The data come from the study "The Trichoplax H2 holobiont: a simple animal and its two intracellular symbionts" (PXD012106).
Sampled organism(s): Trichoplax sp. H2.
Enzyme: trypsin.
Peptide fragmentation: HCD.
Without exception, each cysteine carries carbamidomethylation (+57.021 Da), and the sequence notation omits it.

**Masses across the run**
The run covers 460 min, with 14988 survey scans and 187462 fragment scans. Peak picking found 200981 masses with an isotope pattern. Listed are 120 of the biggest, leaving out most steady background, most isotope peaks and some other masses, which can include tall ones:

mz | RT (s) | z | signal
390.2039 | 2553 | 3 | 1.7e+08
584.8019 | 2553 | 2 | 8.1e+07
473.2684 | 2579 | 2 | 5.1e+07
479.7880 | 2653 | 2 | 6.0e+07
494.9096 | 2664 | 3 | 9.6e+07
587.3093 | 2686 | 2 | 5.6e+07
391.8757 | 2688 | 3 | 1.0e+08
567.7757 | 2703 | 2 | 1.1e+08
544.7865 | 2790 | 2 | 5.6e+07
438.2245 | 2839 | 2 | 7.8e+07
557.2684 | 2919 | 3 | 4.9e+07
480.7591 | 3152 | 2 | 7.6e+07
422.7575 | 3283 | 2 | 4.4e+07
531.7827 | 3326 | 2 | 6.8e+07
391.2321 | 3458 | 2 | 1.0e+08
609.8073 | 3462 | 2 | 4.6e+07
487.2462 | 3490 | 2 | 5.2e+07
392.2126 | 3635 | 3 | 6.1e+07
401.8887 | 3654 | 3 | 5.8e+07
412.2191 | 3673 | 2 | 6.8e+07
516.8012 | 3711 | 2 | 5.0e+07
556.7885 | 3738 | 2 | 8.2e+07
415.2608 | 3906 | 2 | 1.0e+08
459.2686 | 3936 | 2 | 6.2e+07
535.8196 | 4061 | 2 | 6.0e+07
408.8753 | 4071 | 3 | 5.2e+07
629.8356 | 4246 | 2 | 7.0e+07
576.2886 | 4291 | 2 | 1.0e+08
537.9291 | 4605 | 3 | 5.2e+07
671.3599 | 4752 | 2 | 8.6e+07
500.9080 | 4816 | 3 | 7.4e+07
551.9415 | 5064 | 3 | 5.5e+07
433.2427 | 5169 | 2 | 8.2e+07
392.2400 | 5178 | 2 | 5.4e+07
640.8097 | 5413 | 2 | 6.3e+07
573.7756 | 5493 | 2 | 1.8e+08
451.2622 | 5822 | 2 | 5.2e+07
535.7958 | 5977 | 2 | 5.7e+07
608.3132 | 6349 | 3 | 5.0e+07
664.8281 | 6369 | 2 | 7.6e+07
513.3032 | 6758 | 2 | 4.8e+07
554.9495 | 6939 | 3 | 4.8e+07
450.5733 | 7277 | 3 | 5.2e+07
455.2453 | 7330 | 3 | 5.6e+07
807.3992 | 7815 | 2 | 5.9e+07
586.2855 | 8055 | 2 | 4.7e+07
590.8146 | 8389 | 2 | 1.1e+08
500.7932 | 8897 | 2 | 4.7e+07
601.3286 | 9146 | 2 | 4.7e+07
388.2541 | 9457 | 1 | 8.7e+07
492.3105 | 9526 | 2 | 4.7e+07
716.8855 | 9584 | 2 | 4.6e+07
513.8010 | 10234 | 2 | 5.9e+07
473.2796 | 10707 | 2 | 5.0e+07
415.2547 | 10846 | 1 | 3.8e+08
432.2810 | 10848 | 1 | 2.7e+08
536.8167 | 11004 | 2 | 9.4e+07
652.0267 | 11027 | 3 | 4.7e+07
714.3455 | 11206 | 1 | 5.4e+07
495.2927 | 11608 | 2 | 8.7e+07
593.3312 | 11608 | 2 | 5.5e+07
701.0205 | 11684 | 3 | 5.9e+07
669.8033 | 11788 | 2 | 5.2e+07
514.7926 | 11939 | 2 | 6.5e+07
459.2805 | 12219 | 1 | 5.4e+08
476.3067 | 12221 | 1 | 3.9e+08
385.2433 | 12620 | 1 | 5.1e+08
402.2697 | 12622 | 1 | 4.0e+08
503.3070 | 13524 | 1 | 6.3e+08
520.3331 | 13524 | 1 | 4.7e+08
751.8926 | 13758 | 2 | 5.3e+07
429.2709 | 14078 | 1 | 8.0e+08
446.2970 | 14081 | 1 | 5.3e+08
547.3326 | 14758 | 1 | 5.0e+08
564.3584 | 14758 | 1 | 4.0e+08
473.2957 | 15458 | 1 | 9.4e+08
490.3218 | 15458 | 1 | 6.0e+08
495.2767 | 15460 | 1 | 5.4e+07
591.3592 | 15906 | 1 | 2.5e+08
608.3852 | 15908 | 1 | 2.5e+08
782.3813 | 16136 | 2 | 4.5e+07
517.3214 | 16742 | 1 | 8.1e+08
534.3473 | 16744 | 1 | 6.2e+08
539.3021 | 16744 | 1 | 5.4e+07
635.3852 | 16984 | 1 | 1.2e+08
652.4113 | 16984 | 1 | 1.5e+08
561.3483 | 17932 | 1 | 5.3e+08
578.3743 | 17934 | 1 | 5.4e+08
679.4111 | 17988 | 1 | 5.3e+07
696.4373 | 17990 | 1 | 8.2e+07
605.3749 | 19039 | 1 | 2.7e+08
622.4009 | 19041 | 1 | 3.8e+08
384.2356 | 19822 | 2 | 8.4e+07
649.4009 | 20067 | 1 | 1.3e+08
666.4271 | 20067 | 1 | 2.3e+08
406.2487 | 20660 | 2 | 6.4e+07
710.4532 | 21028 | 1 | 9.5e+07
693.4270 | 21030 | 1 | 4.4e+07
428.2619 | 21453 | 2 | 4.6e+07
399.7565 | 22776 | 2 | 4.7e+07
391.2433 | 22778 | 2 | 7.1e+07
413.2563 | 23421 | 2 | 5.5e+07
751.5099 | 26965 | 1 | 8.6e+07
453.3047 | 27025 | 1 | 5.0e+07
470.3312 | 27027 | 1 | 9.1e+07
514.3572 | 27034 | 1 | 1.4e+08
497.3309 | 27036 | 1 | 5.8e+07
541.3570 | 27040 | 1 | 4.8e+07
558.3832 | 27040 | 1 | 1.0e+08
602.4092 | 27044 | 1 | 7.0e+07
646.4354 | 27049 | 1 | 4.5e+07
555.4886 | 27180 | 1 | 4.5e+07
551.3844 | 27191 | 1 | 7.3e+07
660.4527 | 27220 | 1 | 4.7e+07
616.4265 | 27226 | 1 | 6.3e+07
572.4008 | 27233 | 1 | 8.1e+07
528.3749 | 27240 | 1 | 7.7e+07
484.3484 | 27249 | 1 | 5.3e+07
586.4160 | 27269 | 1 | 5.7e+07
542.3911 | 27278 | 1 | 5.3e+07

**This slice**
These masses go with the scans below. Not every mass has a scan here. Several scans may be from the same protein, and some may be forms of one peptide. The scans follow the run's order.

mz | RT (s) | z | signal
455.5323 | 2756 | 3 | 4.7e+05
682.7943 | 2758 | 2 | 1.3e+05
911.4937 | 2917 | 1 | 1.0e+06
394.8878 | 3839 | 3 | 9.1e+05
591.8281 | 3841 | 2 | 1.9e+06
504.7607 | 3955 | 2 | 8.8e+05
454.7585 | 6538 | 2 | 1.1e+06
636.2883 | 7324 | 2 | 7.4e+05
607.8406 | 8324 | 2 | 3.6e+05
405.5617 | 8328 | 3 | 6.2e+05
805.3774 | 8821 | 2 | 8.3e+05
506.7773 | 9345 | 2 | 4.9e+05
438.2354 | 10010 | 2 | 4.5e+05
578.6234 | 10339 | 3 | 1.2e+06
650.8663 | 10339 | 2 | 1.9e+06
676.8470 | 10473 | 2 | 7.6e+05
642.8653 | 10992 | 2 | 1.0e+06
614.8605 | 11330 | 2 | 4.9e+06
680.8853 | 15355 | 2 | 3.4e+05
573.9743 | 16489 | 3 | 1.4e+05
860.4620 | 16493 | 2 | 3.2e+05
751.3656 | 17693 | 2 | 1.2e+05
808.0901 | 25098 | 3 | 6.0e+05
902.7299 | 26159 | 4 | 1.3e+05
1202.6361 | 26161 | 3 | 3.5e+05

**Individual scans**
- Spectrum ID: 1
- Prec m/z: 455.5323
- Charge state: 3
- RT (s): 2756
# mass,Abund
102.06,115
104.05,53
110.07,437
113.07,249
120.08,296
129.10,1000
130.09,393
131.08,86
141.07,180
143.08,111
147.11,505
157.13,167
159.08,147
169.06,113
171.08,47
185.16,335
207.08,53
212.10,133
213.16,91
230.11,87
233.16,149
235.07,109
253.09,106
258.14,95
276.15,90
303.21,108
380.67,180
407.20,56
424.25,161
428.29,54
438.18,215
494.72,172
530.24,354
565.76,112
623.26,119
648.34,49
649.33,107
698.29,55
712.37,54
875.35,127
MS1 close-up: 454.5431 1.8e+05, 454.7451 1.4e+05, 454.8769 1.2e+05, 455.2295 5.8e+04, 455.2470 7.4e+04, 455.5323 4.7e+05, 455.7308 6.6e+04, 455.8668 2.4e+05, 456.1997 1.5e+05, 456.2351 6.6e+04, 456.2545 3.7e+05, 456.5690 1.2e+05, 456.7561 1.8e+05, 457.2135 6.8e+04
Sequence: M[Oxidation]SAAIDHSEMEK 0.99
Source protein: E1 ubiquitin-activating enzyme (TRIADDRAFT_25768, B3RWM5, Trichoplax adhaerens)
Fragment ions: 147.11 y1, 276.15 y2, 407.20 y3, 623.26 y5, 380.67 y6^2, 875.35 y7, 438.18 y7^2, 494.72 y8^2, 530.24 y9^2, 565.76 y10^2, 235.07 b2, 129.10 y1-H2O, 130.09 y1-NH3, 258.14 y2-H2O, 171.08 b2-CH4SO, 207.08 a2, 131.08 int. SA-CO, 141.07 int. SA-H2O, 143.08 int. AA, 159.08 int. SA, 212.10 int. SAA-H2O, 230.11 int. SAA, 253.09 int. DH, 102.06 E immonium, 104.05 M immonium, 110.07 H immonium

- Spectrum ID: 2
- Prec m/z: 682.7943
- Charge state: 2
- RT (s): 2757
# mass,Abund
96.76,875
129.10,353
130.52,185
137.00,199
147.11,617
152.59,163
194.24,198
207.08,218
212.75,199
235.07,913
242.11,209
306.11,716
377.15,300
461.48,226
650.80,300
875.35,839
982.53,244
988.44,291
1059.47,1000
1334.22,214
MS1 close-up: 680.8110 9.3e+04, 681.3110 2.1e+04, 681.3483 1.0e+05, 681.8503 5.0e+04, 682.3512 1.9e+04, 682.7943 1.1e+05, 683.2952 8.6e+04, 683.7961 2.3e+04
Same neutral mass as scan 1, in a different charge state and at about the same time. The peaks in common include that scan's b2, y1 and y7.
Sequence: M[Oxidation]SAAIDHSEMEK 0.90
Source protein: E1 ubiquitin-activating enzyme (TRIADDRAFT_25768, B3RWM5, Trichoplax adhaerens)
Fragment ions: 147.11 y1, 875.35 y7, 988.44 y8, 1059.47 y9, 235.07 b2, 306.11 b3, 377.15 b4, 129.10 y1-H2O, 207.08 a2, 650.80 prec-CH4SO^2

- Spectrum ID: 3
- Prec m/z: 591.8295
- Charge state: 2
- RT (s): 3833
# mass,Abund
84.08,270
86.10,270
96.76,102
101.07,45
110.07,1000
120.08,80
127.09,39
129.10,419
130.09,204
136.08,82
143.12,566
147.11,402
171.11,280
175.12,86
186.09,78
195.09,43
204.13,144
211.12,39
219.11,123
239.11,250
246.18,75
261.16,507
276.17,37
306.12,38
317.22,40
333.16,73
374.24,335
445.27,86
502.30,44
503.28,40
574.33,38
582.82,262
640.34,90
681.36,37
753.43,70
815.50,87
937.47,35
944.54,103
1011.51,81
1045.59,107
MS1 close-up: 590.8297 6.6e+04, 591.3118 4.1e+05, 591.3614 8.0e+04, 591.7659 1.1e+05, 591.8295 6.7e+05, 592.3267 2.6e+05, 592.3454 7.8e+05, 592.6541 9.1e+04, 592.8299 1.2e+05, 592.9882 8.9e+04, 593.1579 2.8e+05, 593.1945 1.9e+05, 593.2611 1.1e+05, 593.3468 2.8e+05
Sequence: HTETVLGQAVK 0.99
Source protein: Protein transport protein Sec24C (TRIADDRAFT_29202, B3S4Q3, Trichoplax adhaerens)
Fragment ions: 147.11 y1, 246.18 y2, 317.22 y3, 445.27 y4, 502.30 y5, 815.50 y8, 944.54 y9, 1045.59 y10, 239.11 b2, 681.36 b6, 937.47 b9, 129.10 y1-H2O, 130.09 y1-NH3, 211.12 a2, 582.82 prec-H2O^2, 143.12 int. LG-CO, 171.11 int. LG, 186.09 int. GQ, 84.08 K-NH3 immonium, 86.10 L/I immonium, 101.07 Q immonium, 110.07 H immonium

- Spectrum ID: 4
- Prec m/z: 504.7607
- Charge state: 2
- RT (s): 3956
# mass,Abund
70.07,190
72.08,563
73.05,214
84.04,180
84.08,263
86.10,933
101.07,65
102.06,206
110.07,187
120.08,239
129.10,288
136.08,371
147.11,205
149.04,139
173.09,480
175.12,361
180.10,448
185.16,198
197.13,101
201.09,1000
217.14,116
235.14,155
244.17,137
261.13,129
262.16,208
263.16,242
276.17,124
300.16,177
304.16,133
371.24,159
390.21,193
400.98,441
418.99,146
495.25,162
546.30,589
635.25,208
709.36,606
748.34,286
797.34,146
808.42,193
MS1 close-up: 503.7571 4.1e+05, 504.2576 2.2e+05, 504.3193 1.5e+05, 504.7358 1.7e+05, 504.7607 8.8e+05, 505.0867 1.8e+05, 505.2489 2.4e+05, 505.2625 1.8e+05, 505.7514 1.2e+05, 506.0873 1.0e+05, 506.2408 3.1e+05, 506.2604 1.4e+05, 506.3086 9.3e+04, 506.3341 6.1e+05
Sequence: AEVYGVAGSR 0.99
Source protein: E1 ubiquitin-activating enzyme (TRIADDRAFT_25768, B3RWM5, Trichoplax adhaerens)
Fragment ions: 175.12 y1, 390.21 y4, 546.30 y6, 709.36 y7, 808.42 y8, 201.09 b2, 300.16 b3, 173.09 a2, 72.08 V immonium, 84.04 E-H2O immonium, 102.06 E immonium, 136.08 Y immonium

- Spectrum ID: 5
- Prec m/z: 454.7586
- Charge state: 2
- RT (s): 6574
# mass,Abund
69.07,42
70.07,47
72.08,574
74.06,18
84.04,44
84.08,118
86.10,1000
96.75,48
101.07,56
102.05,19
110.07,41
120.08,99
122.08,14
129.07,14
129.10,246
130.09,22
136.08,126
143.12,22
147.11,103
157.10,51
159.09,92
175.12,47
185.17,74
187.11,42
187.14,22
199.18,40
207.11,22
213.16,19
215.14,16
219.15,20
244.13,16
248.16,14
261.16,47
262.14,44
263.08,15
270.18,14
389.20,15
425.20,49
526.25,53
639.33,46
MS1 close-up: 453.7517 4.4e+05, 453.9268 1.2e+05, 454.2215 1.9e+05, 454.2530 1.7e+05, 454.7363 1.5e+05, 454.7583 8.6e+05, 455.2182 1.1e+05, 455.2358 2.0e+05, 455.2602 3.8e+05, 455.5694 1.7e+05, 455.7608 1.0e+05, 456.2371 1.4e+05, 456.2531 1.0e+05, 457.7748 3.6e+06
Sequence: VGIITYDK 0.99
Source protein: Protein transport protein Sec24C (TRIADDRAFT_29202, B3S4Q3, Trichoplax adhaerens)
Fragment ions: 147.11 y1, 262.14 y2, 425.20 y3, 526.25 y4, 639.33 y5, 157.10 b2, 270.18 b3, 130.09 y1-NH3, 244.13 y2-H2O, 129.10 a2, 187.14 int. IT-CO, 215.14 int. IT, 72.08 V immonium, 74.06 T immonium, 84.08 K-NH3 immonium, 86.10 L/I immonium, 136.08 Y immonium

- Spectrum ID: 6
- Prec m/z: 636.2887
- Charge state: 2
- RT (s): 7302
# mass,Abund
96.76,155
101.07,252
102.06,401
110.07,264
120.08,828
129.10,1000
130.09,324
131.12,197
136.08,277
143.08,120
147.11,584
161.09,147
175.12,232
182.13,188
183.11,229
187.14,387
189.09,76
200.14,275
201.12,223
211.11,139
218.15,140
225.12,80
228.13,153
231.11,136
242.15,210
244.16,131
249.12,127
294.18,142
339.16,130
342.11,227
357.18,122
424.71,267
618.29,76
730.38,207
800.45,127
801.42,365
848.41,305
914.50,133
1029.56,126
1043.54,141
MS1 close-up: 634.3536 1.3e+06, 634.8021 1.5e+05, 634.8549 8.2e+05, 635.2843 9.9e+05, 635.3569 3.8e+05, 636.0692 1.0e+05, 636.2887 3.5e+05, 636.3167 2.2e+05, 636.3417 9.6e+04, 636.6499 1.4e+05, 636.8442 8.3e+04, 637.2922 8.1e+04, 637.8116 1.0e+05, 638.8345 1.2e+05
Sequence: TSSGAM[Oxidation]FWSGPK 0.90
Source protein: E1 ubiquitin-activating enzyme (TRIADDRAFT_25768, B3RWM5, Trichoplax adhaerens)
Fragment ions: 147.11 y1, 244.16 y2, 189.09 b2, 129.10 y1-H2O, 130.09 y1-NH3, 161.09 a2, 120.08 F immonium

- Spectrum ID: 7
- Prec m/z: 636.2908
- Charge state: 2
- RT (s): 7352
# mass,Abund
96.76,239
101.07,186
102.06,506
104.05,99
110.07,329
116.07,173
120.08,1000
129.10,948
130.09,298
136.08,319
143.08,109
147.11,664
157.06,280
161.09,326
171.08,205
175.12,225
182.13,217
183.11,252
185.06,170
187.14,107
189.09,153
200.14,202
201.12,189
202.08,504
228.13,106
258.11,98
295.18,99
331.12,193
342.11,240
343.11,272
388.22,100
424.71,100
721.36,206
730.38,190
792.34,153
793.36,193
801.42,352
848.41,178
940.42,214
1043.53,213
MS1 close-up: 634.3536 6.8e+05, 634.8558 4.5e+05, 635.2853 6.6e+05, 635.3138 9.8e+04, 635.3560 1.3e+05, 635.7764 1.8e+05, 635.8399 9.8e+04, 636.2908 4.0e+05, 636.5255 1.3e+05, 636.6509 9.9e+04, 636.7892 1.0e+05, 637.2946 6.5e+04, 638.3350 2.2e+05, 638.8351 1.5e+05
Sequence: TSSGAM[Oxidation]FWSGPK 0.90
Source protein: E1 ubiquitin-activating enzyme (TRIADDRAFT_25768, B3RWM5, Trichoplax adhaerens)
Fragment ions: 147.11 y1, 388.22 y4, 721.36 y6, 189.09 b2, 129.10 y1-H2O, 130.09 y1-NH3, 171.08 b2-H2O, 258.11 b3-H2O, 161.09 a2, 104.05 M immonium, 120.08 F immonium

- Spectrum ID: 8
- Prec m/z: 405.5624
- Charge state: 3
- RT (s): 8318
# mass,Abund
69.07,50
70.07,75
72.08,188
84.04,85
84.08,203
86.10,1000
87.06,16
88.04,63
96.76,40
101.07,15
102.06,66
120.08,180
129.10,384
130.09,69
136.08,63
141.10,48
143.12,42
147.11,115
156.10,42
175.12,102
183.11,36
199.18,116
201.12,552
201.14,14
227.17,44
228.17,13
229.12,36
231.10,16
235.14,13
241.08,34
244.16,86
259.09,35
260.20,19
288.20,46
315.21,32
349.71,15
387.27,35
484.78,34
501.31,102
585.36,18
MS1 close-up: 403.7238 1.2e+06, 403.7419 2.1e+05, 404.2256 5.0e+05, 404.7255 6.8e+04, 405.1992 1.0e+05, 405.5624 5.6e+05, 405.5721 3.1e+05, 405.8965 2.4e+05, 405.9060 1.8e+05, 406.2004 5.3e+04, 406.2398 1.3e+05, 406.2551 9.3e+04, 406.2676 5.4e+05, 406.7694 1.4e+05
Sequence: DIEEVKNVLR 0.99
Source protein: E1 ubiquitin-activating enzyme (TRIADDRAFT_25768, B3RWM5, Trichoplax adhaerens)
Fragment ions: 175.12 y1, 288.20 y2, 387.27 y3, 501.31 y4, 315.21 y5^2, 229.12 b2, 484.78 y8-H2O^2, 88.04 a1, 201.12 a2, 228.17 int. VK, 231.10 int. EE-CO, 241.08 int. EE-H2O, 259.09 int. EE, 72.08 V immonium, 84.04 E-H2O immonium, 84.08 K-NH3 immonium, 86.10 L/I immonium, 87.06 N immonium, 102.06 E immonium

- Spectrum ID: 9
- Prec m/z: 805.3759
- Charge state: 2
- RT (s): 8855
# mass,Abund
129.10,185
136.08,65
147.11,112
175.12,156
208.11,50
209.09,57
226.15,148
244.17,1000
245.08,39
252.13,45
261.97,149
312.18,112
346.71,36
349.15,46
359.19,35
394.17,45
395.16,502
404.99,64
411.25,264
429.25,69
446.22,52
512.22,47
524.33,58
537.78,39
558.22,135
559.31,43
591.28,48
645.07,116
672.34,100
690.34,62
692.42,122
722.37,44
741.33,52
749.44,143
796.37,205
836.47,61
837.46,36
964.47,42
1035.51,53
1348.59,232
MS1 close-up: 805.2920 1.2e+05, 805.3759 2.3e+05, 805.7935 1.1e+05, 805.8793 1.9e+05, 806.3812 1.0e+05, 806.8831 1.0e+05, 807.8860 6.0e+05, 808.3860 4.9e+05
Sequence: QPADYANQYLSDPK 0.99
Source protein: E1 ubiquitin-activating enzyme (TRIADDRAFT_25768, B3RWM5, Trichoplax adhaerens)
Fragment ions: 147.11 y1, 244.17 y2, 359.19 y3, 446.22 y4, 559.31 y5, 722.37 y6, 964.47 y8, 1035.51 y9, 129.10 y1-H2O, 226.15 y2-H2O, 208.11 b2-H2O, 209.09 b2-NH3, 394.17 b4-H2O, 395.16 b4-NH3, 558.22 b5-NH3, 1348.59 b12-H2O, 796.37 prec-H2O^2, 349.15 int. YAN, 136.08 Y immonium

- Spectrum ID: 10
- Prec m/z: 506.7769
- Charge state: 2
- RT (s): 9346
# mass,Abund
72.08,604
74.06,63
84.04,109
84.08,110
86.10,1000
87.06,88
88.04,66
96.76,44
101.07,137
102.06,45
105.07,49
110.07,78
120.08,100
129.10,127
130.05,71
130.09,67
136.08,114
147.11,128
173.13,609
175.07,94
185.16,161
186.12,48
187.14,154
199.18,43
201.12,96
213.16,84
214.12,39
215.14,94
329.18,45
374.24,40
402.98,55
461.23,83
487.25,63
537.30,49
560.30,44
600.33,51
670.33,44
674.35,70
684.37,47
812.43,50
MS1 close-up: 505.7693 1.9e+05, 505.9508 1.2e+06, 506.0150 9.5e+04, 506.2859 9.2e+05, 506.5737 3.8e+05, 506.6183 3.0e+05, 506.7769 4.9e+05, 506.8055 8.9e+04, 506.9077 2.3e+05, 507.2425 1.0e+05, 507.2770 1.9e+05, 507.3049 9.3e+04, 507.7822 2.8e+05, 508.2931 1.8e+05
Sequence: SIQFYNLK 0.99
Source protein: Protein transport protein Sec24C (TRIADDRAFT_29202, B3S4Q3, Trichoplax adhaerens)
Fragment ions: 147.11 y1, 374.24 y3, 537.30 y4, 684.37 y5, 812.43 y6, 201.12 b2, 329.18 b3, 129.10 y1-H2O, 130.09 y1-NH3, 173.13 a2, 84.04 Q-NH3 immonium, 84.08 K-NH3 immonium, 86.10 L/I immonium, 87.06 N immonium, 101.07 Q immonium, 120.08 F immonium, 136.08 Y immonium

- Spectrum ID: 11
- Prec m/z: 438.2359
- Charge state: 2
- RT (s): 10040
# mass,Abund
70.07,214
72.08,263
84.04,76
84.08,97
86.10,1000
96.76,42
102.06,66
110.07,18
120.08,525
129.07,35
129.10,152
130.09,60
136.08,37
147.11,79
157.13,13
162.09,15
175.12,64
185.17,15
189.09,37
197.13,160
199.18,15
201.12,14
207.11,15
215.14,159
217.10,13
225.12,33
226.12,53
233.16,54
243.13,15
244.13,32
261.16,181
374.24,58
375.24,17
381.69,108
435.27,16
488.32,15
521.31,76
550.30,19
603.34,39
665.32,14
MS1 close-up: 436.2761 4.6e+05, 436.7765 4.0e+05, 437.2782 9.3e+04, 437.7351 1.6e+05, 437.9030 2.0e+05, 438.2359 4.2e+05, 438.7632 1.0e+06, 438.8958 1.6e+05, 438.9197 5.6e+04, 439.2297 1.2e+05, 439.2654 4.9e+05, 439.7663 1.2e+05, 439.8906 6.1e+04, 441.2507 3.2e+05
Sequence: LPDDFLR 0.75 / GDVASAINK selected as M+1 0.10
Source protein: CUE domain-containing protein (TRIADDRAFT_57285, B3RZ09, Trichoplax adhaerens), if the peptide is right
Fragment ions, assuming the first: 175.12 y1, 435.27 y3, 550.30 y4, 665.32 y5, 381.69 y6^2, 70.07 P immonium, 86.10 L/I immonium, 120.08 F immonium

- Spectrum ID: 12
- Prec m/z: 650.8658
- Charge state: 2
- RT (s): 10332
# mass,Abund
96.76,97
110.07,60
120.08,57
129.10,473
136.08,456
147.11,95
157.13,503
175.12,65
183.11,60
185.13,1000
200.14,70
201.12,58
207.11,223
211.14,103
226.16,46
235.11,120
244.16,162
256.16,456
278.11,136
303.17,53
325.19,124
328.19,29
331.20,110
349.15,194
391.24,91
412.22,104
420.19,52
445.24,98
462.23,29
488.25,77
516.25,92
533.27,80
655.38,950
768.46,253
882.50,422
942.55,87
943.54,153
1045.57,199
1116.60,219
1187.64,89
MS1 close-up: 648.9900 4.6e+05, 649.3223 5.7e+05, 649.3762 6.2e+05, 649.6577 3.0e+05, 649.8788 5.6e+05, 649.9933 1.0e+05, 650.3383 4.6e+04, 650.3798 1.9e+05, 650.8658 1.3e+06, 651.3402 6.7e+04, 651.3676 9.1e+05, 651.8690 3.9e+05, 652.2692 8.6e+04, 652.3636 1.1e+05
Sequence: IAAYNLPLNSPK 0.99
Source protein: Protein transport protein Sec24C (TRIADDRAFT_29202, B3S4Q3, Trichoplax adhaerens)
Fragment ions: 147.11 y1, 244.16 y2, 331.20 y3, 445.24 y4, 655.38 y6, 328.19 y6^2, 768.46 y7, 882.50 y8, 1045.57 y9, 1116.60 y10, 1187.64 y11, 185.13 b2, 256.16 b3, 533.27 b5, 129.10 y1-H2O, 226.16 y2-H2O, 516.25 b5-NH3, 157.13 a2, 207.11 int. AY-CO, 211.14 int. LP, 235.11 int. AY, 278.11 int. YN, 325.19 int. NLP, 349.15 int. AYN, 412.22 int. PLNS, 420.19 int. AAYN, 462.23 int. AYNL, 488.25 int. YNLP, 136.08 Y immonium

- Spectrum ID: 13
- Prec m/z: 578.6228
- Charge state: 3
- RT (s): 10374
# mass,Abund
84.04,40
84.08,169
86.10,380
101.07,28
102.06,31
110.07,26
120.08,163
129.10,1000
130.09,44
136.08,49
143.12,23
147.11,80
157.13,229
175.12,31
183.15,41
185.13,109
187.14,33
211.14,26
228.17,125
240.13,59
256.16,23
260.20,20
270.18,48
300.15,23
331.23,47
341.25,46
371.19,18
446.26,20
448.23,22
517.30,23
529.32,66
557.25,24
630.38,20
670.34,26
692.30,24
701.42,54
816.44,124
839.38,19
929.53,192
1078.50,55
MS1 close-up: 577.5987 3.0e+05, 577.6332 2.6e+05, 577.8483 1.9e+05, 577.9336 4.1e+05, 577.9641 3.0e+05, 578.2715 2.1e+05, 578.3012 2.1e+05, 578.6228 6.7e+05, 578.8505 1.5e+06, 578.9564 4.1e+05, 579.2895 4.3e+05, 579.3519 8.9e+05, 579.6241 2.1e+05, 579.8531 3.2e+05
Sequence: ALVDEKPAAFEDCLR 0.90
Source protein: E1 ubiquitin-activating enzyme (TRIADDRAFT_25768, B3RWM5, Trichoplax adhaerens)
Fragment ions: 175.12 y1, 448.23 y3, 692.30 y5, 839.38 y6, 1078.50 y9, 185.13 b2, 157.13 a2, 240.13 int. PAA, 84.04 E-H2O immonium, 84.08 K-NH3 immonium, 86.10 L/I immonium, 102.06 E immonium, 120.08 F immonium
Probable second peptide in the scan: VKIDALADALK [z=2] - 147.11 y1, 228.17 b2, 260.20 y2, 331.23 y3, 341.25 b3, 446.26 y4, 630.38 y6, 701.42 y7, 816.44 y8, 929.53 y9

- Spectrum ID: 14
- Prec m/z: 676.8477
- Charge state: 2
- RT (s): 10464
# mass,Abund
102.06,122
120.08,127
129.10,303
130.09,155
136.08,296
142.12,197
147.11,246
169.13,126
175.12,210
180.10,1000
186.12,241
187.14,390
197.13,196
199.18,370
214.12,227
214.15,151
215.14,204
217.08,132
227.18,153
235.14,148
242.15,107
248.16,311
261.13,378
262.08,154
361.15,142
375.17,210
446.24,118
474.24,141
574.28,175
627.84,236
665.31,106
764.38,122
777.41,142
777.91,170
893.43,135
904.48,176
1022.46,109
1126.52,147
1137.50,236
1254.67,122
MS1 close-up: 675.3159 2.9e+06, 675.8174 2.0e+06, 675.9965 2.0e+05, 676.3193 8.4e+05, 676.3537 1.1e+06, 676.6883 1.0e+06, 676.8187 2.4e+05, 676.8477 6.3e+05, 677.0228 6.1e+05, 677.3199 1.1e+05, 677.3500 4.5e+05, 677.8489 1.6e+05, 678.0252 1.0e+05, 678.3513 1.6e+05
Sequence: QLLYNFPSDQK 0.70 / LLSDGVGCQYLK 0.05
Source protein: E1 ubiquitin-activating enzyme (TRIADDRAFT_25768, B3RWM5, Trichoplax adhaerens), if the peptide is right
Fragment ions, assuming the first: 147.11 y1, 574.28 y5, 242.15 b2, 129.10 y1-H2O, 130.09 y1-NH3, 214.15 a2, 120.08 F immonium, 136.08 Y immonium

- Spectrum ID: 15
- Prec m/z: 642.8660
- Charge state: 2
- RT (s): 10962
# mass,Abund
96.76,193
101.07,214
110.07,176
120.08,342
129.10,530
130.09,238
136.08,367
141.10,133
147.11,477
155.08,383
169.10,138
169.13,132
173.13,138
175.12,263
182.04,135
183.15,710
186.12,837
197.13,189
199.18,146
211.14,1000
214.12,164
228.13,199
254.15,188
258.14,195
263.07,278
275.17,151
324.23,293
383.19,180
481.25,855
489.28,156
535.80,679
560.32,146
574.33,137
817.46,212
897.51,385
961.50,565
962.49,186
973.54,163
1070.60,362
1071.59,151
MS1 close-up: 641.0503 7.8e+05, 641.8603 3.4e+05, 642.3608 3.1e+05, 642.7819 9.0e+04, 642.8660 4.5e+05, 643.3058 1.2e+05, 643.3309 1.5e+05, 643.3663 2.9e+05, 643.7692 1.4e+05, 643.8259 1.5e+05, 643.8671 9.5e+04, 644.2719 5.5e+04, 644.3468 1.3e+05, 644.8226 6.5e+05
Sequence: LPLPM[Oxidation]TELVQK 0.90
Source protein: E1 ubiquitin-activating enzyme (TRIADDRAFT_25768, B3RWM5, Trichoplax adhaerens)
Fragment ions: 147.11 y1, 275.17 y2, 961.50 y8, 481.25 y8^2, 211.14 b2, 324.23 b3, 129.10 y1-H2O, 130.09 y1-NH3, 258.14 y2-NH3, 897.51 y8-CH4SO, 183.15 a2, 101.07 Q immonium

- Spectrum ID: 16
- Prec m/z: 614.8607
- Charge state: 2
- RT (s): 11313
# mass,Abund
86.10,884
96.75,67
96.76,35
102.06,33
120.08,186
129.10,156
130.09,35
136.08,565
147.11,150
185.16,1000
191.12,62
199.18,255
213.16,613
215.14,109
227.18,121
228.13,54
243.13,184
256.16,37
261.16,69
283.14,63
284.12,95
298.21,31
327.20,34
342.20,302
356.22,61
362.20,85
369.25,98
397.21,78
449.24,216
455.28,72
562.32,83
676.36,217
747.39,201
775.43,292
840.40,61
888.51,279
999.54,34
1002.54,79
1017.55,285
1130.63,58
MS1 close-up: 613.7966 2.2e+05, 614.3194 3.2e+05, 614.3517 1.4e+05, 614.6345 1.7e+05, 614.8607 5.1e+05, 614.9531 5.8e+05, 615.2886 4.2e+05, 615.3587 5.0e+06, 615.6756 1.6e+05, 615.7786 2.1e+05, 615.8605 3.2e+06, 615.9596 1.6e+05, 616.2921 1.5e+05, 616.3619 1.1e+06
Sequence: IIAALPSTDSLK 0.80
Source protein: E1 ubiquitin-activating enzyme (TRIADDRAFT_25768, B3RWM5, Trichoplax adhaerens), if the peptide is right
Fragment ions: 147.11 y1, 747.39 y7, 1002.54 y10, 227.18 b2, 298.21 b3, 369.25 b4, 129.10 y1-H2O, 130.09 y1-NH3, 199.18 a2, 256.16 int. IAA, 86.10 L/I immonium
Probable second peptide in the scan: VLELVNISTNK [z=2] - 213.16 b2, 261.16 y2, 342.20 b3, 362.20 y3, 449.24 y4, 455.28 b4, 562.32 y5, 676.36 y6, 775.43 y7, 888.51 y8, 1017.55 y9, 1130.63 y10

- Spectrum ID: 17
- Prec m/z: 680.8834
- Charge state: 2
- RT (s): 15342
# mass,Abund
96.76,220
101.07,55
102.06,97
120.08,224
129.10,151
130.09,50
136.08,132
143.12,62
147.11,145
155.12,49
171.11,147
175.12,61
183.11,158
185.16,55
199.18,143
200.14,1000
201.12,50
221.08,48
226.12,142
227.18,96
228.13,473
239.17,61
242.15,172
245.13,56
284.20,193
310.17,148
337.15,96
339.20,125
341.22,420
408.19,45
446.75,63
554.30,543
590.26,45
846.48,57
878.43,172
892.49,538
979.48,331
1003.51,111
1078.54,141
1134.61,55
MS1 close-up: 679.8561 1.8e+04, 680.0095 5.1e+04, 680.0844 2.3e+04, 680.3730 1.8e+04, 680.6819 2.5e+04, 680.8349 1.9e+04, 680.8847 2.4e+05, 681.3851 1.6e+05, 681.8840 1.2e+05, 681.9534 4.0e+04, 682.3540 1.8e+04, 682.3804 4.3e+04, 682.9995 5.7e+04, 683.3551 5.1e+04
Sequence: NLLQPQIPFYK 0.99
Source protein: Protein transport protein Sec24C (TRIADDRAFT_29202, B3S4Q3, Trichoplax adhaerens)
Fragment ions: 147.11 y1, 310.17 y2, 554.30 y4, 892.49 y7, 446.75 y7^2, 228.13 b2, 341.22 b3, 129.10 y1-H2O, 130.09 y1-NH3, 1003.51 y8-NH3, 200.14 a2, 199.18 int. LL-CO, 226.12 int. QP, 227.18 int. LL, 242.15 int. LQ, 245.13 int. PF, 339.20 int. LQP, 408.19 int. PFY, 101.07 Q immonium, 120.08 F immonium, 136.08 Y immonium

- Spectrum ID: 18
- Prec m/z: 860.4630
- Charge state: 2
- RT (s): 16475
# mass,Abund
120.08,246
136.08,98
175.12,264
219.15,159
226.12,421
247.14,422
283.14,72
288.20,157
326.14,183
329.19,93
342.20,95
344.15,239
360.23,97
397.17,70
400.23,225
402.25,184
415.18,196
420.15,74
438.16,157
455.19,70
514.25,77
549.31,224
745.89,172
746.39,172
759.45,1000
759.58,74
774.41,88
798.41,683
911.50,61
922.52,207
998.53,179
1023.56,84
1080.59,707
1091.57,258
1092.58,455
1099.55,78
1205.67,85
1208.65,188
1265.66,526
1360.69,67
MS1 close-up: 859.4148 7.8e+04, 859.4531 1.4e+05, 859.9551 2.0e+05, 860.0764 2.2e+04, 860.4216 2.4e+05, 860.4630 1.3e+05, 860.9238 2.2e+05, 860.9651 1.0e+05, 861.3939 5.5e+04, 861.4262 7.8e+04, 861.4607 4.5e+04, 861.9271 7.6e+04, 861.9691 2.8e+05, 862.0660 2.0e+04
Sequence: VFLFNTSLPTAEAPGR 0.90
Source protein: Protein transport protein Sec24C (TRIADDRAFT_29202, B3S4Q3, Trichoplax adhaerens)
Fragment ions: 175.12 y1, 329.19 y3, 400.23 y4, 798.41 y8, 911.50 y9, 998.53 y10, 1099.55 y11, 1360.69 y13, 247.14 b2, 360.23 b3, 922.52 b8, 219.15 a2, 226.12 int. APG, 120.08 F immonium

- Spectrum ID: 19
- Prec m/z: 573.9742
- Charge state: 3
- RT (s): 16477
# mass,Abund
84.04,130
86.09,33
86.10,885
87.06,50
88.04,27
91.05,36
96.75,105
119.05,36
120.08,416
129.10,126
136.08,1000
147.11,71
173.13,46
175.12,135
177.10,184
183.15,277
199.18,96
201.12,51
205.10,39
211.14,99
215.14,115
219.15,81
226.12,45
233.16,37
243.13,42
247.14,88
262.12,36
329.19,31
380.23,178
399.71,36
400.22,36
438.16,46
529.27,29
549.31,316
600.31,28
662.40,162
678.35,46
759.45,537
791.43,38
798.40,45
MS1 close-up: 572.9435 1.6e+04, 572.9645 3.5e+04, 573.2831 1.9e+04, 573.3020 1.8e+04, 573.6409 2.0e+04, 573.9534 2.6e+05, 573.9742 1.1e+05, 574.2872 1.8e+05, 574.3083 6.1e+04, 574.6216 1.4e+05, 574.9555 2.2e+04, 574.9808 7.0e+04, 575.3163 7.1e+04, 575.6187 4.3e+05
Same neutral mass as scan 18, at another charge and at about the same time. Recurring here: scan 18's b2, y1, y3, y4 and y8.
Sequence: VFLFNTSLPTAEAPGR 0.90
Source protein: Protein transport protein Sec24C (TRIADDRAFT_29202, B3S4Q3, Trichoplax adhaerens)
Fragment ions: 175.12 y1, 329.19 y3, 400.22 y4, 529.27 y5, 600.31 y6, 798.40 y8, 399.71 y8^2, 247.14 b2, 219.15 a2, 226.12 int. APG, 84.04 E-H2O immonium, 86.10 L/I immonium, 87.06 N immonium, 120.08 F immonium

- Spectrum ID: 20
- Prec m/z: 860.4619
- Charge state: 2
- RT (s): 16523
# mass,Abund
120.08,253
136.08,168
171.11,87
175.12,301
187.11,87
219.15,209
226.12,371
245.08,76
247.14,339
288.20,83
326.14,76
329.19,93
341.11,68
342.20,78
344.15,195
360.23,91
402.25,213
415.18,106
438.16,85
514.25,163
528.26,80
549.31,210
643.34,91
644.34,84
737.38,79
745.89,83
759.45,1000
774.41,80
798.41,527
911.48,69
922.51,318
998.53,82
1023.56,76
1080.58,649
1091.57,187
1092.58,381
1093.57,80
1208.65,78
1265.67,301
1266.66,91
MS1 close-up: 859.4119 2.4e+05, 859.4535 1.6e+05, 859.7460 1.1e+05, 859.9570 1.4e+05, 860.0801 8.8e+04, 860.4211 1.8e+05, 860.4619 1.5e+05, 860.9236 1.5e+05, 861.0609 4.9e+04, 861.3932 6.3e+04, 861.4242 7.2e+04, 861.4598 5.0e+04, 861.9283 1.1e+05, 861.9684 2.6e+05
Same precursor as scan 18. Shared peaks include that scan's b2, b3, b8, y1, y3, y8, y9 and y10.
Sequence: VFLFNTSLPTAEAPGR 0.90
Source protein: Protein transport protein Sec24C (TRIADDRAFT_29202, B3S4Q3, Trichoplax adhaerens)
Fragment ions: 175.12 y1, 329.19 y3, 798.41 y8, 911.48 y9, 998.53 y10, 737.38 y14^2, 247.14 b2, 360.23 b3, 922.51 b8, 219.15 a2, 226.12 int. APG, 120.08 F immonium

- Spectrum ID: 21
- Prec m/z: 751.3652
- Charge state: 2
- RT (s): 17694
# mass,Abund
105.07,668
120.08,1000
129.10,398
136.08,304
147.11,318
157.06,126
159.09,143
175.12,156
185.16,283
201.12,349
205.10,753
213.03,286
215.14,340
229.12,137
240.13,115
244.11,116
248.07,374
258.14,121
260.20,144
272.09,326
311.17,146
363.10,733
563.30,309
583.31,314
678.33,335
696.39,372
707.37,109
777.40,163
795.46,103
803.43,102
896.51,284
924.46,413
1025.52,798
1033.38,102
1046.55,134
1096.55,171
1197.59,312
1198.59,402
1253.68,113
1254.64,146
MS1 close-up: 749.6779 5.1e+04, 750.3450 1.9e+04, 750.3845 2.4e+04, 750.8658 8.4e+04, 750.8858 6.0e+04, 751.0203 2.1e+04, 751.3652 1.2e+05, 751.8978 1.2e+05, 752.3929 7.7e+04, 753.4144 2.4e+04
Sequence: SCDLETVLSTFTK selected as M+1 0.99
Source protein: Protein transport protein Sec24C (TRIADDRAFT_29202, B3S4Q3, Trichoplax adhaerens)
Fragment ions: 147.11 y1, 583.31 y5, 696.39 y6, 795.46 y7, 896.51 y8, 248.07 b2, 363.10 b3, 129.10 y1-H2O, 120.08 F immonium

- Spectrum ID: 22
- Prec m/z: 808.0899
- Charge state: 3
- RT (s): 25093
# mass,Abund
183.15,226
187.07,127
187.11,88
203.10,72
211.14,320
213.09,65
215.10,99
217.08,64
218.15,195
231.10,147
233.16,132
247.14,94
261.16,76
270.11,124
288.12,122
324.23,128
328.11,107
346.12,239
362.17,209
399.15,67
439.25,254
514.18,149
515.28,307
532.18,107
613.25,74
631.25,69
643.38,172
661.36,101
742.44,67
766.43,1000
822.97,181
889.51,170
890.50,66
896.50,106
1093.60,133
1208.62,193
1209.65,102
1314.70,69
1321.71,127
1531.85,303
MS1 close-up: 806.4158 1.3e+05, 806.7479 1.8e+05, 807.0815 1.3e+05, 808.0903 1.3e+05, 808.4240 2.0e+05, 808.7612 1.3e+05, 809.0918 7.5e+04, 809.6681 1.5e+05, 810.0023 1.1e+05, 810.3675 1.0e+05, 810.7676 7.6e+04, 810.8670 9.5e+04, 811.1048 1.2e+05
Sequence: ADTEDVFIPLLDGFFVKPAEAK 0.99
Source protein: Protein transport protein Sec24C (TRIADDRAFT_29202, B3S4Q3, Trichoplax adhaerens)
Fragment ions: 218.15 y2, 515.28 y5, 643.38 y6, 742.44 y7, 889.51 y8, 1093.60 y10, 1208.62 y11, 1321.71 y12, 661.36 y12^2, 1531.85 y14, 766.43 y14^2, 822.97 y15^2, 896.50 y16^2, 187.07 b2, 288.12 b3, 532.18 b5, 631.25 b6, 270.11 b3-H2O, 399.15 b4-H2O, 514.18 b5-H2O, 613.25 b6-H2O, 183.15 int. IP-CO, 187.11 int. DV-CO, 203.10 int. TE-CO, 211.14 int. IP, 213.09 int. TE-H2O, 215.10 int. DV, 217.08 int. DT, 231.10 int. TE, 233.16 int. FI-CO, 247.14 int. VF, 261.16 int. FI, 324.23 int. IPL, 328.11 int. DTE-H2O, 346.12 int. DTE, 362.17 int. DVF, 439.25 int. PLLD

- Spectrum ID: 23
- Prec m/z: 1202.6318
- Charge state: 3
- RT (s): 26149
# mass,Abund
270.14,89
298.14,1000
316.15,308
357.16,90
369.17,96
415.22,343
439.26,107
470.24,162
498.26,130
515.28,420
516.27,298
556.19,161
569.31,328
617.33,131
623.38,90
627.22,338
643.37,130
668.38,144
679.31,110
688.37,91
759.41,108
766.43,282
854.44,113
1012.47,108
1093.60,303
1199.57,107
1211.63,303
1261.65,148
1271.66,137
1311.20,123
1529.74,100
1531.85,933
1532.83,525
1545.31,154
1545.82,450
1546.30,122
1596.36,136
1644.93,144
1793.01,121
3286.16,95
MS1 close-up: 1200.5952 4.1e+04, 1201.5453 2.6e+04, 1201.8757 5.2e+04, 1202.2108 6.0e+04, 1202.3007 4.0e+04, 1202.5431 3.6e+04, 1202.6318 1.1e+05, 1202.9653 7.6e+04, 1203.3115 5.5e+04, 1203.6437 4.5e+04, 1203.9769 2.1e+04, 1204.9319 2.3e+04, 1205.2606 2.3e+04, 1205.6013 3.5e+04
Sequence: DSLVTPQMLVVADTEDVFIPLLDGFFVKPAEAK selected as M+1 0.75
Source protein: Protein transport protein Sec24C (TRIADDRAFT_29202, B3S4Q3, Trichoplax adhaerens), if the peptide is right
Fragment ions: 515.28 y5, 643.37 y6, 1093.60 y10, 1531.85 y14, 766.43 y14^2, 1644.93 y15, 1211.63 y22^2, 1545.31 y28^2, 316.15 b3, 415.22 b4, 516.27 b5, 1545.82 b28^2, 298.14 b3-H2O, 498.26 b5-H2O, 357.16 int. PQM, 369.17 int. PAEA, 439.26 int. PLLD, 470.24 int. PQML, 569.31 int. PQMLV, 668.38 int. PQMLVV

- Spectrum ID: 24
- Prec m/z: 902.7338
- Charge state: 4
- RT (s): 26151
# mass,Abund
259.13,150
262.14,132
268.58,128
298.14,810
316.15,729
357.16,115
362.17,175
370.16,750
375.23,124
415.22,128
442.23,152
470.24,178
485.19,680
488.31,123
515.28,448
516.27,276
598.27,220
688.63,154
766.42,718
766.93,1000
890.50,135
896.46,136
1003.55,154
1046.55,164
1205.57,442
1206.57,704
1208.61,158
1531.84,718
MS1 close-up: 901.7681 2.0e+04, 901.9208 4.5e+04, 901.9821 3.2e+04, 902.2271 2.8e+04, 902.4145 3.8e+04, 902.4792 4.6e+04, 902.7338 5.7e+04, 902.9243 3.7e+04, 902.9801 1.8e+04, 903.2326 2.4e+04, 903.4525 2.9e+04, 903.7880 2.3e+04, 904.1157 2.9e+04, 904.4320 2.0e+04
Sequence: DSLVTPQMLVVADTEDVFIPLLDGFFVKPAEAK selected as M+3 0.60
Source protein: Protein transport protein Sec24C (TRIADDRAFT_29202, B3S4Q3, Trichoplax adhaerens), if the peptide is right
Fragment ions: 515.28 y5, 1208.61 y11, 1531.84 y14, 766.42 y14^2, 1003.55 y18^2, 316.15 b3, 415.22 b4, 298.14 b3-H2O, 357.16 int. PQM, 362.17 int. DVF, 766.93 y14^2+i

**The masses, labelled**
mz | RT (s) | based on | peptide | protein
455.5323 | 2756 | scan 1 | M[Oxidation]SAAIDHSEMEK | E1 ubiquitin-activating enzyme (B3RWM5)
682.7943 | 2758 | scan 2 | M[Oxidation]SAAIDHSEMEK | E1 ubiquitin-activating enzyme (B3RWM5)
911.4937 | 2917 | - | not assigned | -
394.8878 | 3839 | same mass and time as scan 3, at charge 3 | HTETVLGQAVK | Protein transport protein Sec24C (B3S4Q3)
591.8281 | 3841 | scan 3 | HTETVLGQAVK | Protein transport protein Sec24C (B3S4Q3)
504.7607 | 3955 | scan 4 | AEVYGVAGSR | E1 ubiquitin-activating enzyme (B3RWM5)
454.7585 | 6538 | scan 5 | VGIITYDK | Protein transport protein Sec24C (B3S4Q3)
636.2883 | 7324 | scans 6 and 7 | TSSGAM[Oxidation]FWSGPK | E1 ubiquitin-activating enzyme (B3RWM5)
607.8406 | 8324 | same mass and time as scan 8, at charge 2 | DIEEVKNVLR | E1 ubiquitin-activating enzyme (B3RWM5)
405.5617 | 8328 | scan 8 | DIEEVKNVLR | E1 ubiquitin-activating enzyme (B3RWM5)
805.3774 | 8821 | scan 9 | QPADYANQYLSDPK | E1 ubiquitin-activating enzyme (B3RWM5)
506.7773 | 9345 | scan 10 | SIQFYNLK | Protein transport protein Sec24C (B3S4Q3)
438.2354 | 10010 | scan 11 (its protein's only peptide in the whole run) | LPDDFLR (uncertain) | CUE domain-containing protein (B3RZ09), if the peptide is right (rests on one peptide)
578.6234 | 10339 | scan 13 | ALVDEKPAAFEDCLR | E1 ubiquitin-activating enzyme (B3RWM5)
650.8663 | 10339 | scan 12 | IAAYNLPLNSPK | Protein transport protein Sec24C (B3S4Q3)
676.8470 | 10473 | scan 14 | QLLYNFPSDQK (uncertain) | E1 ubiquitin-activating enzyme (B3RWM5), if the peptide is right
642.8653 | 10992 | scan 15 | LPLPM[Oxidation]TELVQK | E1 ubiquitin-activating enzyme (B3RWM5)
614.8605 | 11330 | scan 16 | IIAALPSTDSLK (uncertain) | E1 ubiquitin-activating enzyme (B3RWM5), if the peptide is right
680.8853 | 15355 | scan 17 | NLLQPQIPFYK | Protein transport protein Sec24C (B3S4Q3)
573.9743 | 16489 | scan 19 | VFLFNTSLPTAEAPGR | Protein transport protein Sec24C (B3S4Q3)
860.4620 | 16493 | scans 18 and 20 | VFLFNTSLPTAEAPGR | Protein transport protein Sec24C (B3S4Q3)
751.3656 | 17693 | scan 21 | SCDLETVLSTFTK selected as M+1 | Protein transport protein Sec24C (B3S4Q3)
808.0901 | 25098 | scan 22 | ADTEDVFIPLLDGFFVKPAEAK | Protein transport protein Sec24C (B3S4Q3)
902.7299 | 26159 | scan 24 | DSLVTPQMLVVADTEDVFIPLLDGFFVKPAEAK selected as M+3 (uncertain) | Protein transport protein Sec24C (B3S4Q3), if the peptide is right
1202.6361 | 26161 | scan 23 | DSLVTPQMLVVADTEDVFIPLLDGFFVKPAEAK selected as M+1 (uncertain) | Protein transport protein Sec24C (B3S4Q3), if the peptide is right

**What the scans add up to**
- Scans 1, 2, 4, 6, 7, 8, 9, 13 and 15: 7 peptides of E1 ubiquitin-activating enzyme (TRIADDRAFT_25768, B3RWM5, Trichoplax adhaerens). These scans cover residues 615-628, 651-665, 692-703, 730-749, 775-786 and 969-979 of its 1016 residues. Scans 14 and 16 may belong here too.
- Scans 3, 5, 10, 12, 17, 18, 19, 20, 21 and 22: 8 peptides of Protein transport protein Sec24C (TRIADDRAFT_29202, B3S4Q3, Trichoplax adhaerens). These scans cover residues 459-474, 486-507, 526-536, 551-566, 583-593 and 759-783 of its 1011 residues. Scans 23 and 24 may belong here too.